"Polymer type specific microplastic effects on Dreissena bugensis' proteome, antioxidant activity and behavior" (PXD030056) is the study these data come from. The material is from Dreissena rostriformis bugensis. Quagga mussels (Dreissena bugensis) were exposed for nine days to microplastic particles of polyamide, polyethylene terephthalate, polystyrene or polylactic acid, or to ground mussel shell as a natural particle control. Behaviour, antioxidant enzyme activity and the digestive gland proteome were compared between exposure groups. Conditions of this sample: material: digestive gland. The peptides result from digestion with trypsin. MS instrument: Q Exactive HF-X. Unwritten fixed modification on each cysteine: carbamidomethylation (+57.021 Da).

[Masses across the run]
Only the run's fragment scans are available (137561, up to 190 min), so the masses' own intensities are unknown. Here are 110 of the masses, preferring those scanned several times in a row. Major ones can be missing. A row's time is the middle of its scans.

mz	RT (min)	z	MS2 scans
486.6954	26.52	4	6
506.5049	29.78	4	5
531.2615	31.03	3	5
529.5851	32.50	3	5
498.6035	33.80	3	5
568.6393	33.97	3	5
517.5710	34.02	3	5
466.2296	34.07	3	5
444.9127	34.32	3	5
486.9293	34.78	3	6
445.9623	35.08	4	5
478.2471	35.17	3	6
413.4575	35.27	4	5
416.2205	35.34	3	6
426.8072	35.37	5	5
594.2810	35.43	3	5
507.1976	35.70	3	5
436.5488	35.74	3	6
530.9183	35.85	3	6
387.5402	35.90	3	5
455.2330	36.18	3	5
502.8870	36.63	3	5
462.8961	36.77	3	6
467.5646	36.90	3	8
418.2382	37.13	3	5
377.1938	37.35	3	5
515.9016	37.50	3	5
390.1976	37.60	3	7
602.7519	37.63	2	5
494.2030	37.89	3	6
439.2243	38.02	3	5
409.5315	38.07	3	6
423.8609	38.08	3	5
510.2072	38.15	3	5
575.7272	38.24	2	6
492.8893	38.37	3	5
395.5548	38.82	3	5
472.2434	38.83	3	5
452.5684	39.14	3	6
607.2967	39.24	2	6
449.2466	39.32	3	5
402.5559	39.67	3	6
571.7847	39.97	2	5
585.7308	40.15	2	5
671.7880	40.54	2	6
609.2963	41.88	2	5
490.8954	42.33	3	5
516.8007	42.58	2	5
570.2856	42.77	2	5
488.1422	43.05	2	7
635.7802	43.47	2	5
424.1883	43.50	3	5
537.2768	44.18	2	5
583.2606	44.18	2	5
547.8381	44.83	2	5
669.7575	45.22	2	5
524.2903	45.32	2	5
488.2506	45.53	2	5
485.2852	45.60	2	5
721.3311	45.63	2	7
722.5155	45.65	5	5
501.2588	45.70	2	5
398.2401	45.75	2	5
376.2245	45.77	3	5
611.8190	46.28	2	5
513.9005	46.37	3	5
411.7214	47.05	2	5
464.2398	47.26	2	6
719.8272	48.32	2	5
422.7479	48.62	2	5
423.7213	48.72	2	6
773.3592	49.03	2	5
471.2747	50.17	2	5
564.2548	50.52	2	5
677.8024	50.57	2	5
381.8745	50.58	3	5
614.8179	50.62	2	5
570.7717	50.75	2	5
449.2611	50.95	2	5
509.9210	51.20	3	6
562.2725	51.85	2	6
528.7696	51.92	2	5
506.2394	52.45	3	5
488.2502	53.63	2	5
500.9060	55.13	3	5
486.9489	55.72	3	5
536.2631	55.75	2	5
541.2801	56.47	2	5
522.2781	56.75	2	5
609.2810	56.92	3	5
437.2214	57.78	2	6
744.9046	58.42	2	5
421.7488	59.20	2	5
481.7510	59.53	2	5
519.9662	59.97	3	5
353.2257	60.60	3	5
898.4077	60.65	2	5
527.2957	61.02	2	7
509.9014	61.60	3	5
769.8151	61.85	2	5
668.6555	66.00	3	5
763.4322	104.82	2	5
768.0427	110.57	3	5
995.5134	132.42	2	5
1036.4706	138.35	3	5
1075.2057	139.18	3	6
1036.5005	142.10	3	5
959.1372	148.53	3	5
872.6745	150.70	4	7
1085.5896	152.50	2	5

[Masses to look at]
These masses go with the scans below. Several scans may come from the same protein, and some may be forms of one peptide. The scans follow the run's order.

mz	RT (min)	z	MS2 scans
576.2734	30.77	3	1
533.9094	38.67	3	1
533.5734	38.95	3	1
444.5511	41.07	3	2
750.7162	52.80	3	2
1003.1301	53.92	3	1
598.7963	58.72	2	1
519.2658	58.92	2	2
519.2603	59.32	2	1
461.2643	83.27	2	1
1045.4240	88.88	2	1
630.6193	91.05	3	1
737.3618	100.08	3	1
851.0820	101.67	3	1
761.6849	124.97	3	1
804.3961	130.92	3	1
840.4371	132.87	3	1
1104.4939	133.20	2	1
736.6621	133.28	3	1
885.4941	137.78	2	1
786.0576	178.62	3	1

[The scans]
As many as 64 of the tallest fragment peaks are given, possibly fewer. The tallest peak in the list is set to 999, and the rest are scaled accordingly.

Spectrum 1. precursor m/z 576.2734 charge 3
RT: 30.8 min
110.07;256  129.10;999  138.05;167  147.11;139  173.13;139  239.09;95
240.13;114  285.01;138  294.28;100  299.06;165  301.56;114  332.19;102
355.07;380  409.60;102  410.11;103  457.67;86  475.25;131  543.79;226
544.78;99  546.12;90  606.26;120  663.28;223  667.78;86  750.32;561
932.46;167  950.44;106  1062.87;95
Peak labels: y(1) = 147.11, y(3) = 332.19, y(5) = 606.26, y(6) = 663.28, y(7) = 750.32, y(9) = 950.44, y(1)-H2O = 129.10
Peptide call: KFDEKESISGCNNAK (90%)
Source protein: PUA domain-containing protein (DPMN_113085, A0A9D4QQM2, Dreissena polymorpha)

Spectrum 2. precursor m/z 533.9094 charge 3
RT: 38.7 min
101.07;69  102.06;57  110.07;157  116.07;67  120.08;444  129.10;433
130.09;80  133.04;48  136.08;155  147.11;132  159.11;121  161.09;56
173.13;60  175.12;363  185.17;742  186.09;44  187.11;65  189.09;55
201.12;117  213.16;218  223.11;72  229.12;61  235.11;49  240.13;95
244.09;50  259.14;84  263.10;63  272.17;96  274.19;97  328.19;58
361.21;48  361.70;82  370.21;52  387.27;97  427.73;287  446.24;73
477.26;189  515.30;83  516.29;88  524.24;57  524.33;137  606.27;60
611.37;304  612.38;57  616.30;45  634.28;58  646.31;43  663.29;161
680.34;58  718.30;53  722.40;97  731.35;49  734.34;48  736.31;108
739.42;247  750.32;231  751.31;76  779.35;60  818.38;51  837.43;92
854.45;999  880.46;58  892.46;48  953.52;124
Peak labels: y(1) = 147.11, y(4) = 446.24, y(5) = 606.27, y(6) = 663.29, y(7) = 750.32, b(2) = 263.10, b(6) = 736.31, y(1)-H2O = 129.10, y(1)-NH3 = 130.09, y(2)-NH3 = 201.12, b(6)-H2O = 718.30, a(2) = 235.11, imm. E = 102.06, imm. F = 120.08, imm. C(cam) = 133.04
Peptide call: FDEKESISGCNNAK isolated at M+1 (99%)
Source protein: PUA domain-containing protein (DPMN_113085, A0A9D4QQM2, Dreissena polymorpha)

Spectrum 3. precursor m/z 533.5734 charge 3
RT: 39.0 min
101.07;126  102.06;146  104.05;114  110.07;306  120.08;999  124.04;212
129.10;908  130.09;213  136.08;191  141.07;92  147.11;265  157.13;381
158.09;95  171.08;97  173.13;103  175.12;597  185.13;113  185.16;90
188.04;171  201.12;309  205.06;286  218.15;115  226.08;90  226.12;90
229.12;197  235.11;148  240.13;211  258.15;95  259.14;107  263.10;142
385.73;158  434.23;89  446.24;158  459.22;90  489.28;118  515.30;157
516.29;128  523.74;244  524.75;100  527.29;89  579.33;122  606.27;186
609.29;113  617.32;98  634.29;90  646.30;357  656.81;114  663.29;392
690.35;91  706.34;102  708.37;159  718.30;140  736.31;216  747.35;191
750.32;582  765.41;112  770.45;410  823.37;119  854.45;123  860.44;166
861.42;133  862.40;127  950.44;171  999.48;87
Against scan 1, this peptide measures about 128.10 Da lighter. Recurring here: scan 1's y(1), y(5), y(6), y(7) and y(9).
Peak labels: y(1) = 147.11, y(2) = 218.15, y(4) = 446.24, y(5) = 606.27, y(6) = 663.29, y(7) = 750.32, y(9) = 950.44, b(2) = 263.10, b(6) = 736.31, y(1)-H2O = 129.10, y(1)-NH3 = 130.09, y(2)-NH3 = 201.12, b(6)-H2O = 718.30, a(2) = 235.11, int(ISG-H2O) = 240.13, int(ISG) = 258.15, imm. E = 102.06, imm. F = 120.08
Peptide call: FDEKESISGCNNAK (99%)
Source protein: PUA domain-containing protein (DPMN_113085, A0A9D4QQM2, Dreissena polymorpha)

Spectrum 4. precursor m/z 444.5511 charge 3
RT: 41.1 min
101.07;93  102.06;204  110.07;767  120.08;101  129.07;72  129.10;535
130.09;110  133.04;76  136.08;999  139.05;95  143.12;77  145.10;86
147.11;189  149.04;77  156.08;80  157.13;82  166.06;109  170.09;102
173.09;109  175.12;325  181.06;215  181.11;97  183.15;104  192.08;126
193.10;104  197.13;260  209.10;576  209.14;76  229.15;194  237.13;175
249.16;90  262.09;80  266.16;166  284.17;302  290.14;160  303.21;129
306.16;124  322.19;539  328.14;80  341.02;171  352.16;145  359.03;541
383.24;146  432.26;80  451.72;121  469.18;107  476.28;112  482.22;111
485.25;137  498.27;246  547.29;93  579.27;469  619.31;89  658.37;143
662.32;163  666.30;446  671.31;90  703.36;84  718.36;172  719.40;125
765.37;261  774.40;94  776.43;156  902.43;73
Peak labels: y(1) = 147.11, y(2) = 284.17, y(3) = 383.24, y(4) = 498.27, y(6) = 718.36, b(2) = 209.10, b(3) = 322.19, b(4) = 485.25, b(6) = 671.31, y(1)-H2O = 129.10, y(1)-NH3 = 130.09, y(2)-H2O = 266.16, a(2) = 181.11, int(DVH) = 352.16, imm. E = 102.06, imm. H = 110.07, imm. Y = 136.08
Peptide call: AHLYEGYDVHK (99%)
Source protein: Purine nucleoside phosphorylase (DPMN_126390, A0A9D4JY33, Dreissena polymorpha)
Probable co-eluting peptide: NM(+15.99)PAHVSPCFR, 3+, precursor 444.54. Ions: y(1) = 175.12, b(2) = 262.09, y(3) = 482.22, y(4) = 579.27, b(6) = 666.30, y(6) = 765.37, y(7) = 902.43

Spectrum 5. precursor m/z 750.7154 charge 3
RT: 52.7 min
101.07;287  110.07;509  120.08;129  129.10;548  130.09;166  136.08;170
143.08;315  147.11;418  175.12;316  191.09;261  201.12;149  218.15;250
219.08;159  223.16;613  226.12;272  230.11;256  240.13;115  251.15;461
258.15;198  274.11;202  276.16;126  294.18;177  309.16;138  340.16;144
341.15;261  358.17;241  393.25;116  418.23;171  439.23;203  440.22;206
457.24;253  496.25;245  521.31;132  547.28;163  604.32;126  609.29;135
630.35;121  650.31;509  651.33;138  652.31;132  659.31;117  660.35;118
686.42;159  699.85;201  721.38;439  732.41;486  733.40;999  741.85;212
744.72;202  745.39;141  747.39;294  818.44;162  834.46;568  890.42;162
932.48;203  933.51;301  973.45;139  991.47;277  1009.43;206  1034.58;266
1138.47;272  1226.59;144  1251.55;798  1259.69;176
Peak labels: y(1) = 147.11, y(2) = 276.16, y(7) = 721.38, y(8) = 834.46, y(10) = 1034.58, y(12) = 1259.69, y(12)^2 = 630.35, y(17)^2 = 932.48, b(3) = 274.11, b(6) = 652.31, b(8) = 890.42, b(9) = 991.47, b(12)^2 = 659.31, y(1)-H2O = 129.10, y(1)-NH3 = 130.09, y(2)-H2O = 258.15, b(9)-H2O = 973.45, b(12)-H2O^2 = 650.31, b(13)-H2O^2 = 699.85, precursor-H2O^3 = 744.72, int(THT) = 340.16, imm. Q = 101.07, imm. H = 110.07
Peptide call: ASDLHQTHTPQTVIASSTVEK (99%)
Source protein: Beta-lactamase-related domain-containing protein (DPMN_111499, A0A9D4QP30, Dreissena polymorpha)

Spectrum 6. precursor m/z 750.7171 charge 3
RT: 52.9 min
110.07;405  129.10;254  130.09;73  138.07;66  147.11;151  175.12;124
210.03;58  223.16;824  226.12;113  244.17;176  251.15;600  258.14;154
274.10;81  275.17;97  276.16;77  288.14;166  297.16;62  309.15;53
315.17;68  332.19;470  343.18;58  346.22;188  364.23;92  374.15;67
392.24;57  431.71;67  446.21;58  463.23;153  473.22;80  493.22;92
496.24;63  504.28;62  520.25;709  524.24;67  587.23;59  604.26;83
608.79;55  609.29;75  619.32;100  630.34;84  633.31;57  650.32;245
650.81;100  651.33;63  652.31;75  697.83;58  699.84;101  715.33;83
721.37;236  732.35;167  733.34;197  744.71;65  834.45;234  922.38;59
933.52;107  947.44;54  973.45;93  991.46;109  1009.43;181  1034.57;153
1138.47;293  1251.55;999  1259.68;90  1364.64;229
Same precursor as scan 5 and at about the same time. Shared peaks include scan 5's b(9), y(1), y(2), y(7), y(8), y(10), y(12) and y(12)^2.
Peak labels: y(1) = 147.11, y(2) = 276.16, y(7) = 721.37, y(8) = 834.45, y(9) = 933.52, y(10) = 1034.57, y(12) = 1259.68, y(12)^2 = 630.34, b(3) = 274.10, b(5) = 524.24, b(6) = 652.31, b(9) = 991.46, b(9)^2 = 496.24, b(11)^2 = 608.79, y(1)-H2O = 129.10, y(1)-NH3 = 130.09, y(2)-H2O = 258.14, y(6)-NH3 = 633.31, b(9)-H2O = 973.45, b(12)-H2O^2 = 650.32, b(12)-NH3^2 = 650.81, b(13)-H2O^2 = 699.84, precursor-H2O^3 = 744.71, imm. H = 110.07, b(11)^2 M+1 = 609.29
Peptide call: ASDLHQTHTPQTVIASSTVEK (99%)
Source protein: Beta-lactamase-related domain-containing protein (DPMN_111499, A0A9D4QP30, Dreissena polymorpha)

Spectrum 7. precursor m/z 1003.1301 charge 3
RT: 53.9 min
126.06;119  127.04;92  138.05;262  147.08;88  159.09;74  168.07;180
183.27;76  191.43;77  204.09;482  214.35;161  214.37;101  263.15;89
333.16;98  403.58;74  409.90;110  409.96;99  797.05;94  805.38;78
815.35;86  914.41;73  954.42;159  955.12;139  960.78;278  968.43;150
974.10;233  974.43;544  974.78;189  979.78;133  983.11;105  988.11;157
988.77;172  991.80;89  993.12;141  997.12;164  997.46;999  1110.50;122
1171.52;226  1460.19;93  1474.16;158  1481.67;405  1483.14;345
Peak labels: none
Peptide call: no peptide assigned

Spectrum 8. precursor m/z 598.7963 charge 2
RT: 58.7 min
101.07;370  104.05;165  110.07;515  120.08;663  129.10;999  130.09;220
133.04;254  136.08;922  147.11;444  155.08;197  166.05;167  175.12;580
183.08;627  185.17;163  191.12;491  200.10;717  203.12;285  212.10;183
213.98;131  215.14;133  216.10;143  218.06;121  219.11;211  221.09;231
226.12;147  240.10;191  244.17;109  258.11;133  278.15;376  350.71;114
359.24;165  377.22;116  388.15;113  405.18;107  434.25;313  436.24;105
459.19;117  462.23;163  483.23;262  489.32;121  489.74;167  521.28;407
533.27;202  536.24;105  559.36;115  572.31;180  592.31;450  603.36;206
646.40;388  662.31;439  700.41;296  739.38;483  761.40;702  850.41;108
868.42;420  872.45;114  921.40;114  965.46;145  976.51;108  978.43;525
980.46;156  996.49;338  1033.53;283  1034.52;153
Peak labels: y(1) = 175.12, y(3) = 359.24, y(5) = 559.36, y(6) = 646.40, y(7) = 761.40, y(9) = 976.51, y(10) = 1033.53, b(2) = 221.09, y(8)-NH3 = 872.45, y(8)-H2O^2 = 436.24, int(GSQD) = 388.15, imm. Q = 101.07, imm. Y = 136.08
Peptide call: YGSQDSSIALR (99%)
Source protein: Proteasome activator Blm10 middle HEAT repeats region domain-containing protein (DPMN_099426, A0A9D4R6E9, Dreissena polymorpha)

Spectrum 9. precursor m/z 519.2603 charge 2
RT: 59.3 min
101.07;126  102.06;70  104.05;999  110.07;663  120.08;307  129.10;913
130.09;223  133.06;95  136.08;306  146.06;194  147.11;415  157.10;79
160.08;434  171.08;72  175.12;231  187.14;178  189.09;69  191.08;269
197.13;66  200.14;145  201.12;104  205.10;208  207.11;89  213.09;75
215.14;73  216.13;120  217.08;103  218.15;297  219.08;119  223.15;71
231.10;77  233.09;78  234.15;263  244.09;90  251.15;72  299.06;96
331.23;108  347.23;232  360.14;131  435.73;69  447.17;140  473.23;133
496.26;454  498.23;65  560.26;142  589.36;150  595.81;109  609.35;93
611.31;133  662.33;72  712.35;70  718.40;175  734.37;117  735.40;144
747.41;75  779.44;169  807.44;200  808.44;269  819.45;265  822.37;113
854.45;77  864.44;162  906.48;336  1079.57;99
Peak labels: y(1) = 147.11, y(2) = 234.15, y(3) = 347.23, y(5) = 589.36, y(6) = 718.40, y(7) = 819.45, y(8) = 906.48, b(2) = 219.08, y(1)-H2O = 129.10, y(1)-NH3 = 130.09, y(2)-H2O = 216.13, a(2) = 191.08, int(TEE) = 360.14, int(STEE) = 447.17, int(TEEI) = 473.23, imm. E = 102.06, imm. M = 104.05
Peptide call: MSTEEIISK (98%)
Source protein: PUA domain-containing protein (DPMN_113085, A0A9D4QQM2, Dreissena polymorpha)

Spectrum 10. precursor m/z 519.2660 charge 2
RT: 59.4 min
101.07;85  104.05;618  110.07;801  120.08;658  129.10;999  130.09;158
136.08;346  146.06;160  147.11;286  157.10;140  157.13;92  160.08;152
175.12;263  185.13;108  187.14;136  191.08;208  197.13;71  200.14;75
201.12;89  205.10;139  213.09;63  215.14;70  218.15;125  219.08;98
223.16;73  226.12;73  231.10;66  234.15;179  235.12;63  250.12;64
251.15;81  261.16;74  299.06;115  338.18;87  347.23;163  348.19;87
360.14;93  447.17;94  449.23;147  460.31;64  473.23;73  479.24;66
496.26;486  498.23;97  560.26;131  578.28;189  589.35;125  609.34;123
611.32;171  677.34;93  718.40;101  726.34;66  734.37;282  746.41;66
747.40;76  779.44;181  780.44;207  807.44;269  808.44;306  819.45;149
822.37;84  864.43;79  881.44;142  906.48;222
Same precursor as scan 9 and at about the same time. The peaks in common include scan 9's b(2), y(1), y(2), y(3), y(5), y(6), y(7) and y(8).
Peak labels: y(1) = 147.11, y(2) = 234.15, y(3) = 347.23, y(4) = 460.31, y(5) = 589.35, y(6) = 718.40, y(7) = 819.45, y(8) = 906.48, b(2) = 219.08, y(1)-H2O = 129.10, y(1)-NH3 = 130.09, a(2) = 191.08, int(TEE) = 360.14, int(STEE) = 447.17, imm. M = 104.05
Peptide call: MSTEEIISK (90%)
Source protein: PUA domain-containing protein (DPMN_113085, A0A9D4QQM2, Dreissena polymorpha)

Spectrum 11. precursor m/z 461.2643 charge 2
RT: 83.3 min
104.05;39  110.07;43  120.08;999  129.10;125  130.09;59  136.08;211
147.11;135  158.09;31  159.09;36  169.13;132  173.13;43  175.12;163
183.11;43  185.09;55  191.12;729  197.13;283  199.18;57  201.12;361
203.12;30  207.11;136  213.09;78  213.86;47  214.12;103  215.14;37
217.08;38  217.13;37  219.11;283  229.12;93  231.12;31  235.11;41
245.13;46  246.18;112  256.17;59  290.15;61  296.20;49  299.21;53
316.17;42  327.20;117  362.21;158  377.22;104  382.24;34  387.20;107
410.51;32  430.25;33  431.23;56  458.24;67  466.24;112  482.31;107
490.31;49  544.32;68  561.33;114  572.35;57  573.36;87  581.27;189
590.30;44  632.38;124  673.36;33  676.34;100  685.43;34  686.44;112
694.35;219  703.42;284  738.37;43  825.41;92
Peak labels: y(1) = 147.11, y(2) = 246.18, y(3) = 377.22, y(4) = 490.31, y(6) = 632.38, y(7) = 703.42, b(2) = 219.11, b(3) = 290.15, b(7) = 676.34, y(1)-H2O = 129.10, y(1)-NH3 = 130.09, a(2) = 191.12, int(MV-CO) = 203.12, int(AAA) = 214.12, int(LM-CO) = 217.13, int(MV) = 231.12, int(LM) = 245.13, int(AAL) = 256.17, int(ALM) = 316.17, int(AAAL) = 327.20, int(AALM) = 387.20, imm. M = 104.05, imm. F = 120.08
Peptide call: AFAAALMVK (99%)
Source protein: Beta-lactamase-related domain-containing protein (DPMN_111499, A0A9D4QP30, Dreissena polymorpha)

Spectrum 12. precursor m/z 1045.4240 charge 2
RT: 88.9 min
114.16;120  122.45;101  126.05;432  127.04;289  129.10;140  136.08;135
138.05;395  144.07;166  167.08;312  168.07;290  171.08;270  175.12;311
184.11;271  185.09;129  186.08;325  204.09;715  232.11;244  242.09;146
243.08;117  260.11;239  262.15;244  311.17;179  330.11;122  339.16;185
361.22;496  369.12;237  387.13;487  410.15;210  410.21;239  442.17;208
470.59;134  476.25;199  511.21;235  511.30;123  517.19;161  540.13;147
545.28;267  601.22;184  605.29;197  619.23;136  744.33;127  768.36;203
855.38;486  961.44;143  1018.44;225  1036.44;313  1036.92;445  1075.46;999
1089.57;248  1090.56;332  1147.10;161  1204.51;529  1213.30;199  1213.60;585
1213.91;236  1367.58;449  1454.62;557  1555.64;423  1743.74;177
Peak labels: y(1) = 175.12, y(2) = 262.15, y(3) = 361.22, y(4) = 476.25, y(5) = 605.29, y(6) = 768.36, y(7) = 855.38, y(8) = 1018.44, y(9) = 1075.46, y(10) = 1204.51, y(11) = 1367.58, y(12) = 1454.62, y(13) = 1555.64, y(15) = 1743.74, b(2) = 260.11, b(2)-H2O = 242.09, b(2)-NH3 = 243.08, b(3)-NH3 = 330.11, b(4)-NH3 = 387.13, b(5)-H2O = 517.19, b(6)-NH3 = 619.23, a(2) = 232.11, precursor-H2O^2 = 1036.44, precursor-NH3^2 = 1036.92, imm. Y = 136.08
Peptide call: QMSGMTSYEGYSYEDVSR (99%)
Source protein: Purine nucleoside phosphorylase (DPMN_126390, A0A9D4JY33, Dreissena polymorpha)

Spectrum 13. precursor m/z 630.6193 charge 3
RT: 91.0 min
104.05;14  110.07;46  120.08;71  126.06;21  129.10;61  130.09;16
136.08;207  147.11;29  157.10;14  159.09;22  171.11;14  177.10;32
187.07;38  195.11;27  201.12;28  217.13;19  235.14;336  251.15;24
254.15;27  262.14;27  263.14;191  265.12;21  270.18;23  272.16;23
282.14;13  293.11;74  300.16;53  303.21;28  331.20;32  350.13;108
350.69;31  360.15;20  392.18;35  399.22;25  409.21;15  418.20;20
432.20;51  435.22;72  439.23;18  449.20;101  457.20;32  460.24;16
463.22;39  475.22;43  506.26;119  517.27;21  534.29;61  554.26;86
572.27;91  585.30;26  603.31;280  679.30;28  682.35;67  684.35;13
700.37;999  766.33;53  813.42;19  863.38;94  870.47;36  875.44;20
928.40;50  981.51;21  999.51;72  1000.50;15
Peak labels: y(5) = 679.30, y(6) = 766.33, y(7) = 863.38, y(7)^2 = 432.20, b(8) = 928.40, a(2) = 201.12, imm. M = 104.05, imm. H = 110.07
Peptide call: DLMTHCLGVPSNQMMR (90%)
Source protein: Beta-lactamase-related domain-containing protein (DPMN_111499, A0A9D4QP30, Dreissena polymorpha)
Probable co-eluting peptide: VYEGIPPPFDK, 2+, precursor 631.33. Ions: y(1) = 147.11, y(2) = 262.14, b(2) = 263.14, b(3) = 392.18, y(3) = 409.21, b(4) = 449.20, y(4) = 506.26, y(5) = 603.31, y(6) = 700.37, y(8) = 870.47, y(9) = 999.51

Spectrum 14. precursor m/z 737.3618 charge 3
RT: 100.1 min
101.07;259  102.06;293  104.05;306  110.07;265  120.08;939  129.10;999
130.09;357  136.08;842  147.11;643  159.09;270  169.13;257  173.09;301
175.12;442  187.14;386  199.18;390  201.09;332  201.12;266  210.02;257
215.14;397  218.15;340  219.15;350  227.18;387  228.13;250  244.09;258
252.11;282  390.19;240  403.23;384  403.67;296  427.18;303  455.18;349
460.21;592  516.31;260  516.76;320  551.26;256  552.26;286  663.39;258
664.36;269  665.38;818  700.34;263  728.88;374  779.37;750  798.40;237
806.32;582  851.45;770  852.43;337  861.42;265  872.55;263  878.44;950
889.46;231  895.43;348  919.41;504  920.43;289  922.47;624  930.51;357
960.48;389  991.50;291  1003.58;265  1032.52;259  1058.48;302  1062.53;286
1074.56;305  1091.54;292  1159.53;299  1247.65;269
Peak labels: y(1) = 175.12, y(5) = 665.38, y(7) = 851.45, y(8) = 922.47, b(6) = 806.32, b(6)^2 = 403.67, b(7) = 919.41, b(7)^2 = 460.21, b(8)^2 = 516.76, b(9)^2 = 552.26, imm. E = 102.06, imm. H = 110.07, imm. F = 120.08
Peptide call: CHEHIEILANAAGEPVFFR (90%)
Source protein: PUA domain-containing protein (DPMN_113085, A0A9D4QQM2, Dreissena polymorpha)

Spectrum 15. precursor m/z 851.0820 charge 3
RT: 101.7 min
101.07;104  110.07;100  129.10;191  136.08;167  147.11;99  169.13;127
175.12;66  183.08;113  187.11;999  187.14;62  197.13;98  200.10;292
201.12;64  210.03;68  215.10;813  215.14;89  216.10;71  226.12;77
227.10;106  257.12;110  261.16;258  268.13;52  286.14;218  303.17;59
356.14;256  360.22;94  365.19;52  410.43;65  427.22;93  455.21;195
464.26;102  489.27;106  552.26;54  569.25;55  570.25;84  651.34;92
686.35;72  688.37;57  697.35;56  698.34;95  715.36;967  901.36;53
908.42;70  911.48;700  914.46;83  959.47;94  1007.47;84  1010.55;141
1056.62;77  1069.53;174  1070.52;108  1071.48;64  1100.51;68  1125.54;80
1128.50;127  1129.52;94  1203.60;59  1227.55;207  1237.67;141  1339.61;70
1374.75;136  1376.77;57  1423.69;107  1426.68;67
Peak labels: y(1) = 147.11, y(2) = 261.16, y(3) = 360.22, y(4) = 489.27, y(6) = 715.36, y(8) = 911.48, y(9) = 1010.55, y(12) = 1237.67, y(13) = 1374.75, y(18)^2 = 959.47, y(20)^2 = 1069.53, b(2) = 215.10, b(3) = 286.14, y(1)-H2O = 129.10, y(6)-H2O = 697.35, y(6)-NH3 = 698.34, b(3)-H2O = 268.13, a(2) = 187.11, int(VP-CO) = 169.13, int(VP) = 197.13, int(AQ) = 200.10, int(PE) = 227.10, int(AQG) = 257.12, int(PEE) = 356.14, int(IHGG) = 365.19, int(VPEE) = 455.21, int(PVPEEV) = 651.34, imm. Q = 101.07, imm. H = 110.07, imm. Y = 136.08
Peptide call: DVAQGYADDEIHGGLVPVPEEVNK (99%)
Source protein: Beta-lactamase-related domain-containing protein (DPMN_111499, A0A9D4QP30, Dreissena polymorpha)

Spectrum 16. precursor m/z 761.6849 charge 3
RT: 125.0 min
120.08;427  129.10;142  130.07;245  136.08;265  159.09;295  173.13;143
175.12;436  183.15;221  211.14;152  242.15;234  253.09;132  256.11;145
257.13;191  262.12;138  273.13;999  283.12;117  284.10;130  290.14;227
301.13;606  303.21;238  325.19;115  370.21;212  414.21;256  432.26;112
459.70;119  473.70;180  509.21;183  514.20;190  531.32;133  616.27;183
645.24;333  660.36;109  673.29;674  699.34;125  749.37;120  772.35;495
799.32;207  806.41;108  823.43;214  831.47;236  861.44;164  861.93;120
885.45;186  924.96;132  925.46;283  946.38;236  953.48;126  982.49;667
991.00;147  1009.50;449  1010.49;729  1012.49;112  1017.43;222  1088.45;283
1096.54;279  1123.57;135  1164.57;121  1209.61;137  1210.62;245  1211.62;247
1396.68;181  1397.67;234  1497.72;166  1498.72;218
Peak labels: y(1) = 175.12, y(2) = 290.14, y(5) = 616.27, y(6) = 673.29, y(7) = 772.35, y(8) = 885.45, y(9) = 982.49, y(10) = 1096.54, b(2) = 253.09, b(4) = 514.20, b(5) = 645.24, b(7) = 799.32, b(8) = 946.38, b(8)^2 = 473.70, b(9) = 1017.43, b(9)^2 = 509.21, b(10) = 1088.45, int(AAV) = 242.15, int(NPL) = 325.19, imm. F = 120.08
Peptide call: DHFNMPGFAAVNPLVGPNDDR (90%)
Source protein: Purine nucleoside phosphorylase (DPMN_126390, A0A9D4JY33, Dreissena polymorpha)

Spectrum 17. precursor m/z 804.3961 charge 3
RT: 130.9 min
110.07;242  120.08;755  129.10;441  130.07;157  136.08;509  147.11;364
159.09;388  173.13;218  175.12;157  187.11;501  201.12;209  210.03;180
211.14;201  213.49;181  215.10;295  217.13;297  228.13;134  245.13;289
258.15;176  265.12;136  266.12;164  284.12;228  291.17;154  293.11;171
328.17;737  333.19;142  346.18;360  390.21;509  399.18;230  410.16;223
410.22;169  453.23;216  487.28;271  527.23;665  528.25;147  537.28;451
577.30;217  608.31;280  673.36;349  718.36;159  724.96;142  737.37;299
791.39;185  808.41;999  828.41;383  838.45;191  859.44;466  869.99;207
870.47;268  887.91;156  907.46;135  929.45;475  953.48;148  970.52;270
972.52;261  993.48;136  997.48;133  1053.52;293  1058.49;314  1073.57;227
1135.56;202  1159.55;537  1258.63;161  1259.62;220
Peak labels: y(1) = 147.11, y(2) = 333.19, y(3) = 390.21, y(4) = 537.28, y(5) = 608.31, y(7) = 828.41, y(8) = 929.45, y(9) = 1058.49, y(10) = 1159.55, y(11) = 1258.63, b(3) = 399.18, b(4) = 527.23, b(6) = 737.37, b(7) = 808.41, b(8)^2 = 453.23, b(10)^2 = 577.30, y(1)-H2O = 129.10, b(7)-NH3 = 791.39, b(10)-H2O = 1135.56, int(TV-CO) = 173.13, int(TV) = 201.12, int(PL) = 211.14, int(PF-CO) = 217.13, int(PF) = 245.13, int(HQ) = 266.12, int(PFT-H2O) = 328.17, int(PFT) = 346.18, imm. H = 110.07, imm. F = 120.08, imm. Y = 136.08, imm. W = 159.09
Peptide call: NFHQPLAPFTVTETGYAFGWK (99%)
Source protein: Beta-lactamase-related domain-containing protein (DPMN_111499, A0A9D4QP30, Dreissena polymorpha)

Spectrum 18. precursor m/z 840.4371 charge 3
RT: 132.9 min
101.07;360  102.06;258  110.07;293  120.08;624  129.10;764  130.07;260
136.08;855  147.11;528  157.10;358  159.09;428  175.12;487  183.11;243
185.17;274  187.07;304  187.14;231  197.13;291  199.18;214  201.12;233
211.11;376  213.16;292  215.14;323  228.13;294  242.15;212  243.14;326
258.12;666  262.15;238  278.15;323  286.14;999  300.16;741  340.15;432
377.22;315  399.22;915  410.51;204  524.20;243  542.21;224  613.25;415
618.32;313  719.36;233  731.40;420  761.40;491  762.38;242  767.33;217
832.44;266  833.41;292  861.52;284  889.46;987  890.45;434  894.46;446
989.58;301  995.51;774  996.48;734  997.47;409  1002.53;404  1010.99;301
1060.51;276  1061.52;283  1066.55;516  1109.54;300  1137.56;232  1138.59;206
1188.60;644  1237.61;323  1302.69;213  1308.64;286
Peak labels: y(1) = 147.11, y(2) = 278.15, y(3) = 377.22, y(8) = 761.40, y(9) = 832.44, y(10) = 889.46, y(11) = 1002.53, y(13) = 1188.60, b(2) = 157.10, b(3) = 286.14, b(4) = 399.22, a(2) = 129.10, int(LGA) = 242.15, int(GEL) = 300.16, imm. E = 102.06, imm. F = 120.08
Peptide call: VGELVAEEFDKIGELGAGNGGVVMK isolated at M+1 (99%)
Source protein: mitogen-activated protein kinase kinase (DPMN_110400, A0A9D4KBZ0, Dreissena polymorpha)

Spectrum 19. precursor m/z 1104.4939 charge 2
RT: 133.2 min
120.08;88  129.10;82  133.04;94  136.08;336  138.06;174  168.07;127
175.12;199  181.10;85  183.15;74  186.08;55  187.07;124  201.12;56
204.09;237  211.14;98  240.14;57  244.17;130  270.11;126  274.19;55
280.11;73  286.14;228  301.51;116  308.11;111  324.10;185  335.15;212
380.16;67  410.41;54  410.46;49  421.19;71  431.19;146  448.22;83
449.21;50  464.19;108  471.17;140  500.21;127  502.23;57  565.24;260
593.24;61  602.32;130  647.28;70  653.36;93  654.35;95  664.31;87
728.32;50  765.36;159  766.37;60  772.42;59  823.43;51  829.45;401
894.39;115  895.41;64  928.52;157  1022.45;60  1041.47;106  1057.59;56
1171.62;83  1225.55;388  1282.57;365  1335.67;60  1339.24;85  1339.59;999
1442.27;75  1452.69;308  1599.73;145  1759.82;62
Peak labels: y(1) = 175.12, y(2) = 335.15, y(3) = 464.19, y(4) = 565.24, y(5) = 664.31, y(6) = 765.36, y(7) = 894.39, y(8) = 1041.47, y(10) = 1225.55, y(11) = 1282.57, y(12) = 1339.59, y(13) = 1452.69, y(14) = 1599.73, b(2) = 187.07, b(3) = 286.14, y(5)-NH3 = 647.28, b(4)-H2O = 431.19, int(TV) = 201.12, int(CF-CO) = 280.11, int(CF) = 308.11, int(YC) = 324.10, int(CFL) = 421.19, int(YCF) = 471.17, imm. F = 120.08, imm. C(cam) = 133.04, imm. Y = 136.08
Peptide call: EGVYCFLGGPSFETVTECR (99%)
Source protein: Purine nucleoside phosphorylase (DPMN_126390, A0A9D4JY33, Dreissena polymorpha)

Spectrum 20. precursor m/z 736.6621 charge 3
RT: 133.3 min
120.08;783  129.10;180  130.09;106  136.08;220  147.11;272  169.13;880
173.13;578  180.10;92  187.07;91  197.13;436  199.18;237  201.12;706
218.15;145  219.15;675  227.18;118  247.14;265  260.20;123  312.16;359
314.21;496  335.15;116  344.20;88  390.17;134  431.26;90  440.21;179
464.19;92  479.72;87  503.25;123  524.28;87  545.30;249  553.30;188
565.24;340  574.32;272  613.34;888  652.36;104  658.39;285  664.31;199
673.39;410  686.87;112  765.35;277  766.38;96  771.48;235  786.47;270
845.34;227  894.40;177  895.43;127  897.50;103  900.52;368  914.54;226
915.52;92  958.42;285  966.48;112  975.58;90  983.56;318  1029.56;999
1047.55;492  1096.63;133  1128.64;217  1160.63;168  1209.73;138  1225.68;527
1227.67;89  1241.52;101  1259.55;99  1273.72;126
The same neutral mass as scan 19, in a different charge state and at about the same time. Recurring here: scan 19's b(2), y(2), y(3), y(4), y(5), y(6) and y(7).
Peak labels: y(2) = 335.15, y(3) = 464.19, y(4) = 565.24, y(5) = 664.31, y(6) = 765.35, y(7) = 894.40, b(2) = 187.07, imm. F = 120.08, imm. Y = 136.08
Peptide call: EGVYCFLGGPSFETVTECR (90%)
Source protein: Purine nucleoside phosphorylase (DPMN_126390, A0A9D4JY33, Dreissena polymorpha)

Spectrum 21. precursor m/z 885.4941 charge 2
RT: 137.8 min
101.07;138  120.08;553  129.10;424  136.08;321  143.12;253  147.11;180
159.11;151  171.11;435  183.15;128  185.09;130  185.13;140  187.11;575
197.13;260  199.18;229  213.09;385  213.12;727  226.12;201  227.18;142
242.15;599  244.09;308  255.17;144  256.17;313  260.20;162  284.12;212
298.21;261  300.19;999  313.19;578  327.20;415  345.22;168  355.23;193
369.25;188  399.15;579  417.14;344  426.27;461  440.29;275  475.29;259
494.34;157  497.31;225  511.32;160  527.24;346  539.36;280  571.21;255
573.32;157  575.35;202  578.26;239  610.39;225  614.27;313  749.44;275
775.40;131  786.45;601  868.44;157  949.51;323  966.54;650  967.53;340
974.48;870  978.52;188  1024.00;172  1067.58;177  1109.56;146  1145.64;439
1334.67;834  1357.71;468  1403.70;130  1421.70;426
Peak labels: y(1) = 147.11, y(2) = 260.20, y(5) = 575.35, y(7) = 786.45, y(8) = 949.51, y(10) = 1145.64, y(10)^2 = 573.32, y(12) = 1357.71, b(2) = 187.11, b(3) = 300.19, y(1)-H2O = 129.10, b(9)-H2O = 966.54, a(2) = 159.11, imm. F = 120.08, imm. Y = 136.08
Peptide call: SVLLPDPVYPNPAFLK (99%)
Source protein: RRM domain-containing protein (DPMN_092212, A0A9D4R0N7, Dreissena polymorpha)
Probable co-eluting peptide: AVAALLAVPDADKSPQMNEFLSQIK, 3+, precursor 886.14. Ions: b(2) = 171.11, b(3) = 242.15, b(4) = 313.19, b(5) = 426.27, y(4) = 475.29, b(6) = 539.36, b(7) = 610.39, y(8) = 978.52, y(9) = 1109.56, y(11) = 1334.67, y(12) = 1421.70

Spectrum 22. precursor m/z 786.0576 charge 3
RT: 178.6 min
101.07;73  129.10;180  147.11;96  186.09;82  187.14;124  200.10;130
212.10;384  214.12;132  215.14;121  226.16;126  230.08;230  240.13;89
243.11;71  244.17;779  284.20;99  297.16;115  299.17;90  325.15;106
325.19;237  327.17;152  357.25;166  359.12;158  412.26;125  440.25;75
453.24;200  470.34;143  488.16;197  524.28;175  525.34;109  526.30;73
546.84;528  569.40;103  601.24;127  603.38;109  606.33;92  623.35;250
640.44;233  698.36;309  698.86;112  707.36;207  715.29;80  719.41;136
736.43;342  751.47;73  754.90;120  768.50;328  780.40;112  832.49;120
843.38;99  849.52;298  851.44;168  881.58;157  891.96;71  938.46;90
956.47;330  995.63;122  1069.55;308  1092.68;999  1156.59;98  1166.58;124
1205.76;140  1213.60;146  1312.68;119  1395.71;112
Peak labels: y(7) = 780.40, y(8) = 851.44, y(11) = 1166.58, imm. Q = 101.07
Peptide call: ICDFGVSGQLIDSLANSFVGTR (60%)
Source protein: mitogen-activated protein kinase kinase (DPMN_110400, A0A9D4KBZ0, Dreissena polymorpha), if the peptide is right
Probable co-eluting peptide: NDEELNKLLSGVTIAQGGVLPNIQAVLLPK, 4+, precursor 786.69. Ions: y(1) = 147.11, b(2) = 230.08, y(2) = 244.17, y(3) = 357.25, b(3) = 359.12, y(4) = 470.34, b(4) = 488.16, y(5) = 569.40, b(5) = 601.24, y(6) = 640.44, b(6) = 715.29, y(7) = 768.50, b(7) = 843.38, y(8) = 881.58, b(8) = 956.47, y(9) = 995.63, b(9) = 1069.55, y(10) = 1092.68, b(10) = 1156.59, y(11) = 1205.76, b(11) = 1213.60, b(12) = 1312.68

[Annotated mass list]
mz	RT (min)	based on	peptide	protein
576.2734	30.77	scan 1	KFDEKESISGCNNAK	PUA domain-containing protein (A0A9D4QQM2)
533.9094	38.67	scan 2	FDEKESISGCNNAK isolated at M+1	PUA domain-containing protein (A0A9D4QQM2)
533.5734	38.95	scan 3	FDEKESISGCNNAK	PUA domain-containing protein (A0A9D4QQM2)
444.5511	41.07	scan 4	AHLYEGYDVHK	Purine nucleoside phosphorylase (A0A9D4JY33)
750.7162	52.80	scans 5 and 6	ASDLHQTHTPQTVIASSTVEK	Beta-lactamase-related domain-containing protein (A0A9D4QP30)
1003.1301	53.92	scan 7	unlabelled	-
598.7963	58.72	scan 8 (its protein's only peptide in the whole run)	YGSQDSSIALR	Proteasome activator Blm10 middle HEAT repeats region domain-containing protein (A0A9D4R6E9) (rests on one peptide)
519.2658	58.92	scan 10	MSTEEIISK	PUA domain-containing protein (A0A9D4QQM2)
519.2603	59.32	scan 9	MSTEEIISK	PUA domain-containing protein (A0A9D4QQM2)
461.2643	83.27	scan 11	AFAAALMVK	Beta-lactamase-related domain-containing protein (A0A9D4QP30)
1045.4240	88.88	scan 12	QMSGMTSYEGYSYEDVSR	Purine nucleoside phosphorylase (A0A9D4JY33)
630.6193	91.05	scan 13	DLMTHCLGVPSNQMMR	Beta-lactamase-related domain-containing protein (A0A9D4QP30)
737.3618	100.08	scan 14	CHEHIEILANAAGEPVFFR	PUA domain-containing protein (A0A9D4QQM2)
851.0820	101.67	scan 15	DVAQGYADDEIHGGLVPVPEEVNK	Beta-lactamase-related domain-containing protein (A0A9D4QP30)
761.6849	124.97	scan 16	DHFNMPGFAAVNPLVGPNDDR	Purine nucleoside phosphorylase (A0A9D4JY33)
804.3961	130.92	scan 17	NFHQPLAPFTVTETGYAFGWK	Beta-lactamase-related domain-containing protein (A0A9D4QP30)
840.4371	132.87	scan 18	VGELVAEEFDKIGELGAGNGGVVMK isolated at M+1	mitogen-activated protein kinase kinase (A0A9D4KBZ0)
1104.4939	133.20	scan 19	EGVYCFLGGPSFETVTECR	Purine nucleoside phosphorylase (A0A9D4JY33)
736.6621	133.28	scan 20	EGVYCFLGGPSFETVTECR	Purine nucleoside phosphorylase (A0A9D4JY33)
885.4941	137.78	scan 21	SVLLPDPVYPNPAFLK	RRM domain-containing protein (A0A9D4R0N7)
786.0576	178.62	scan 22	ICDFGVSGQLIDSLANSFVGTR (uncertain)	mitogen-activated protein kinase kinase (A0A9D4KBZ0), if the peptide is right

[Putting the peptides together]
- Scans 1, 2, 3, 9, 10 and 14: 4 peptides of PUA domain-containing protein (DPMN_113085, A0A9D4QQM2, Dreissena polymorpha). These scans cover residues 4-18, 55-73 and 151-159 of its 182 residues.
- Scans 4, 12, 16, 19 and 20: 4 peptides of Purine nucleoside phosphorylase (DPMN_126390, A0A9D4JY33, Dreissena polymorpha). These scans cover residues 12-29, 113-123, 162-182 and 217-235 of its 310 residues.
- Scans 5, 6, 11, 13, 15 and 17: 5 peptides of Beta-lactamase-related domain-containing protein (DPMN_111499, A0A9D4QP30, Dreissena polymorpha). These scans cover residues 100-108, 144-159, 237-260 and 300-341 of its 543 residues.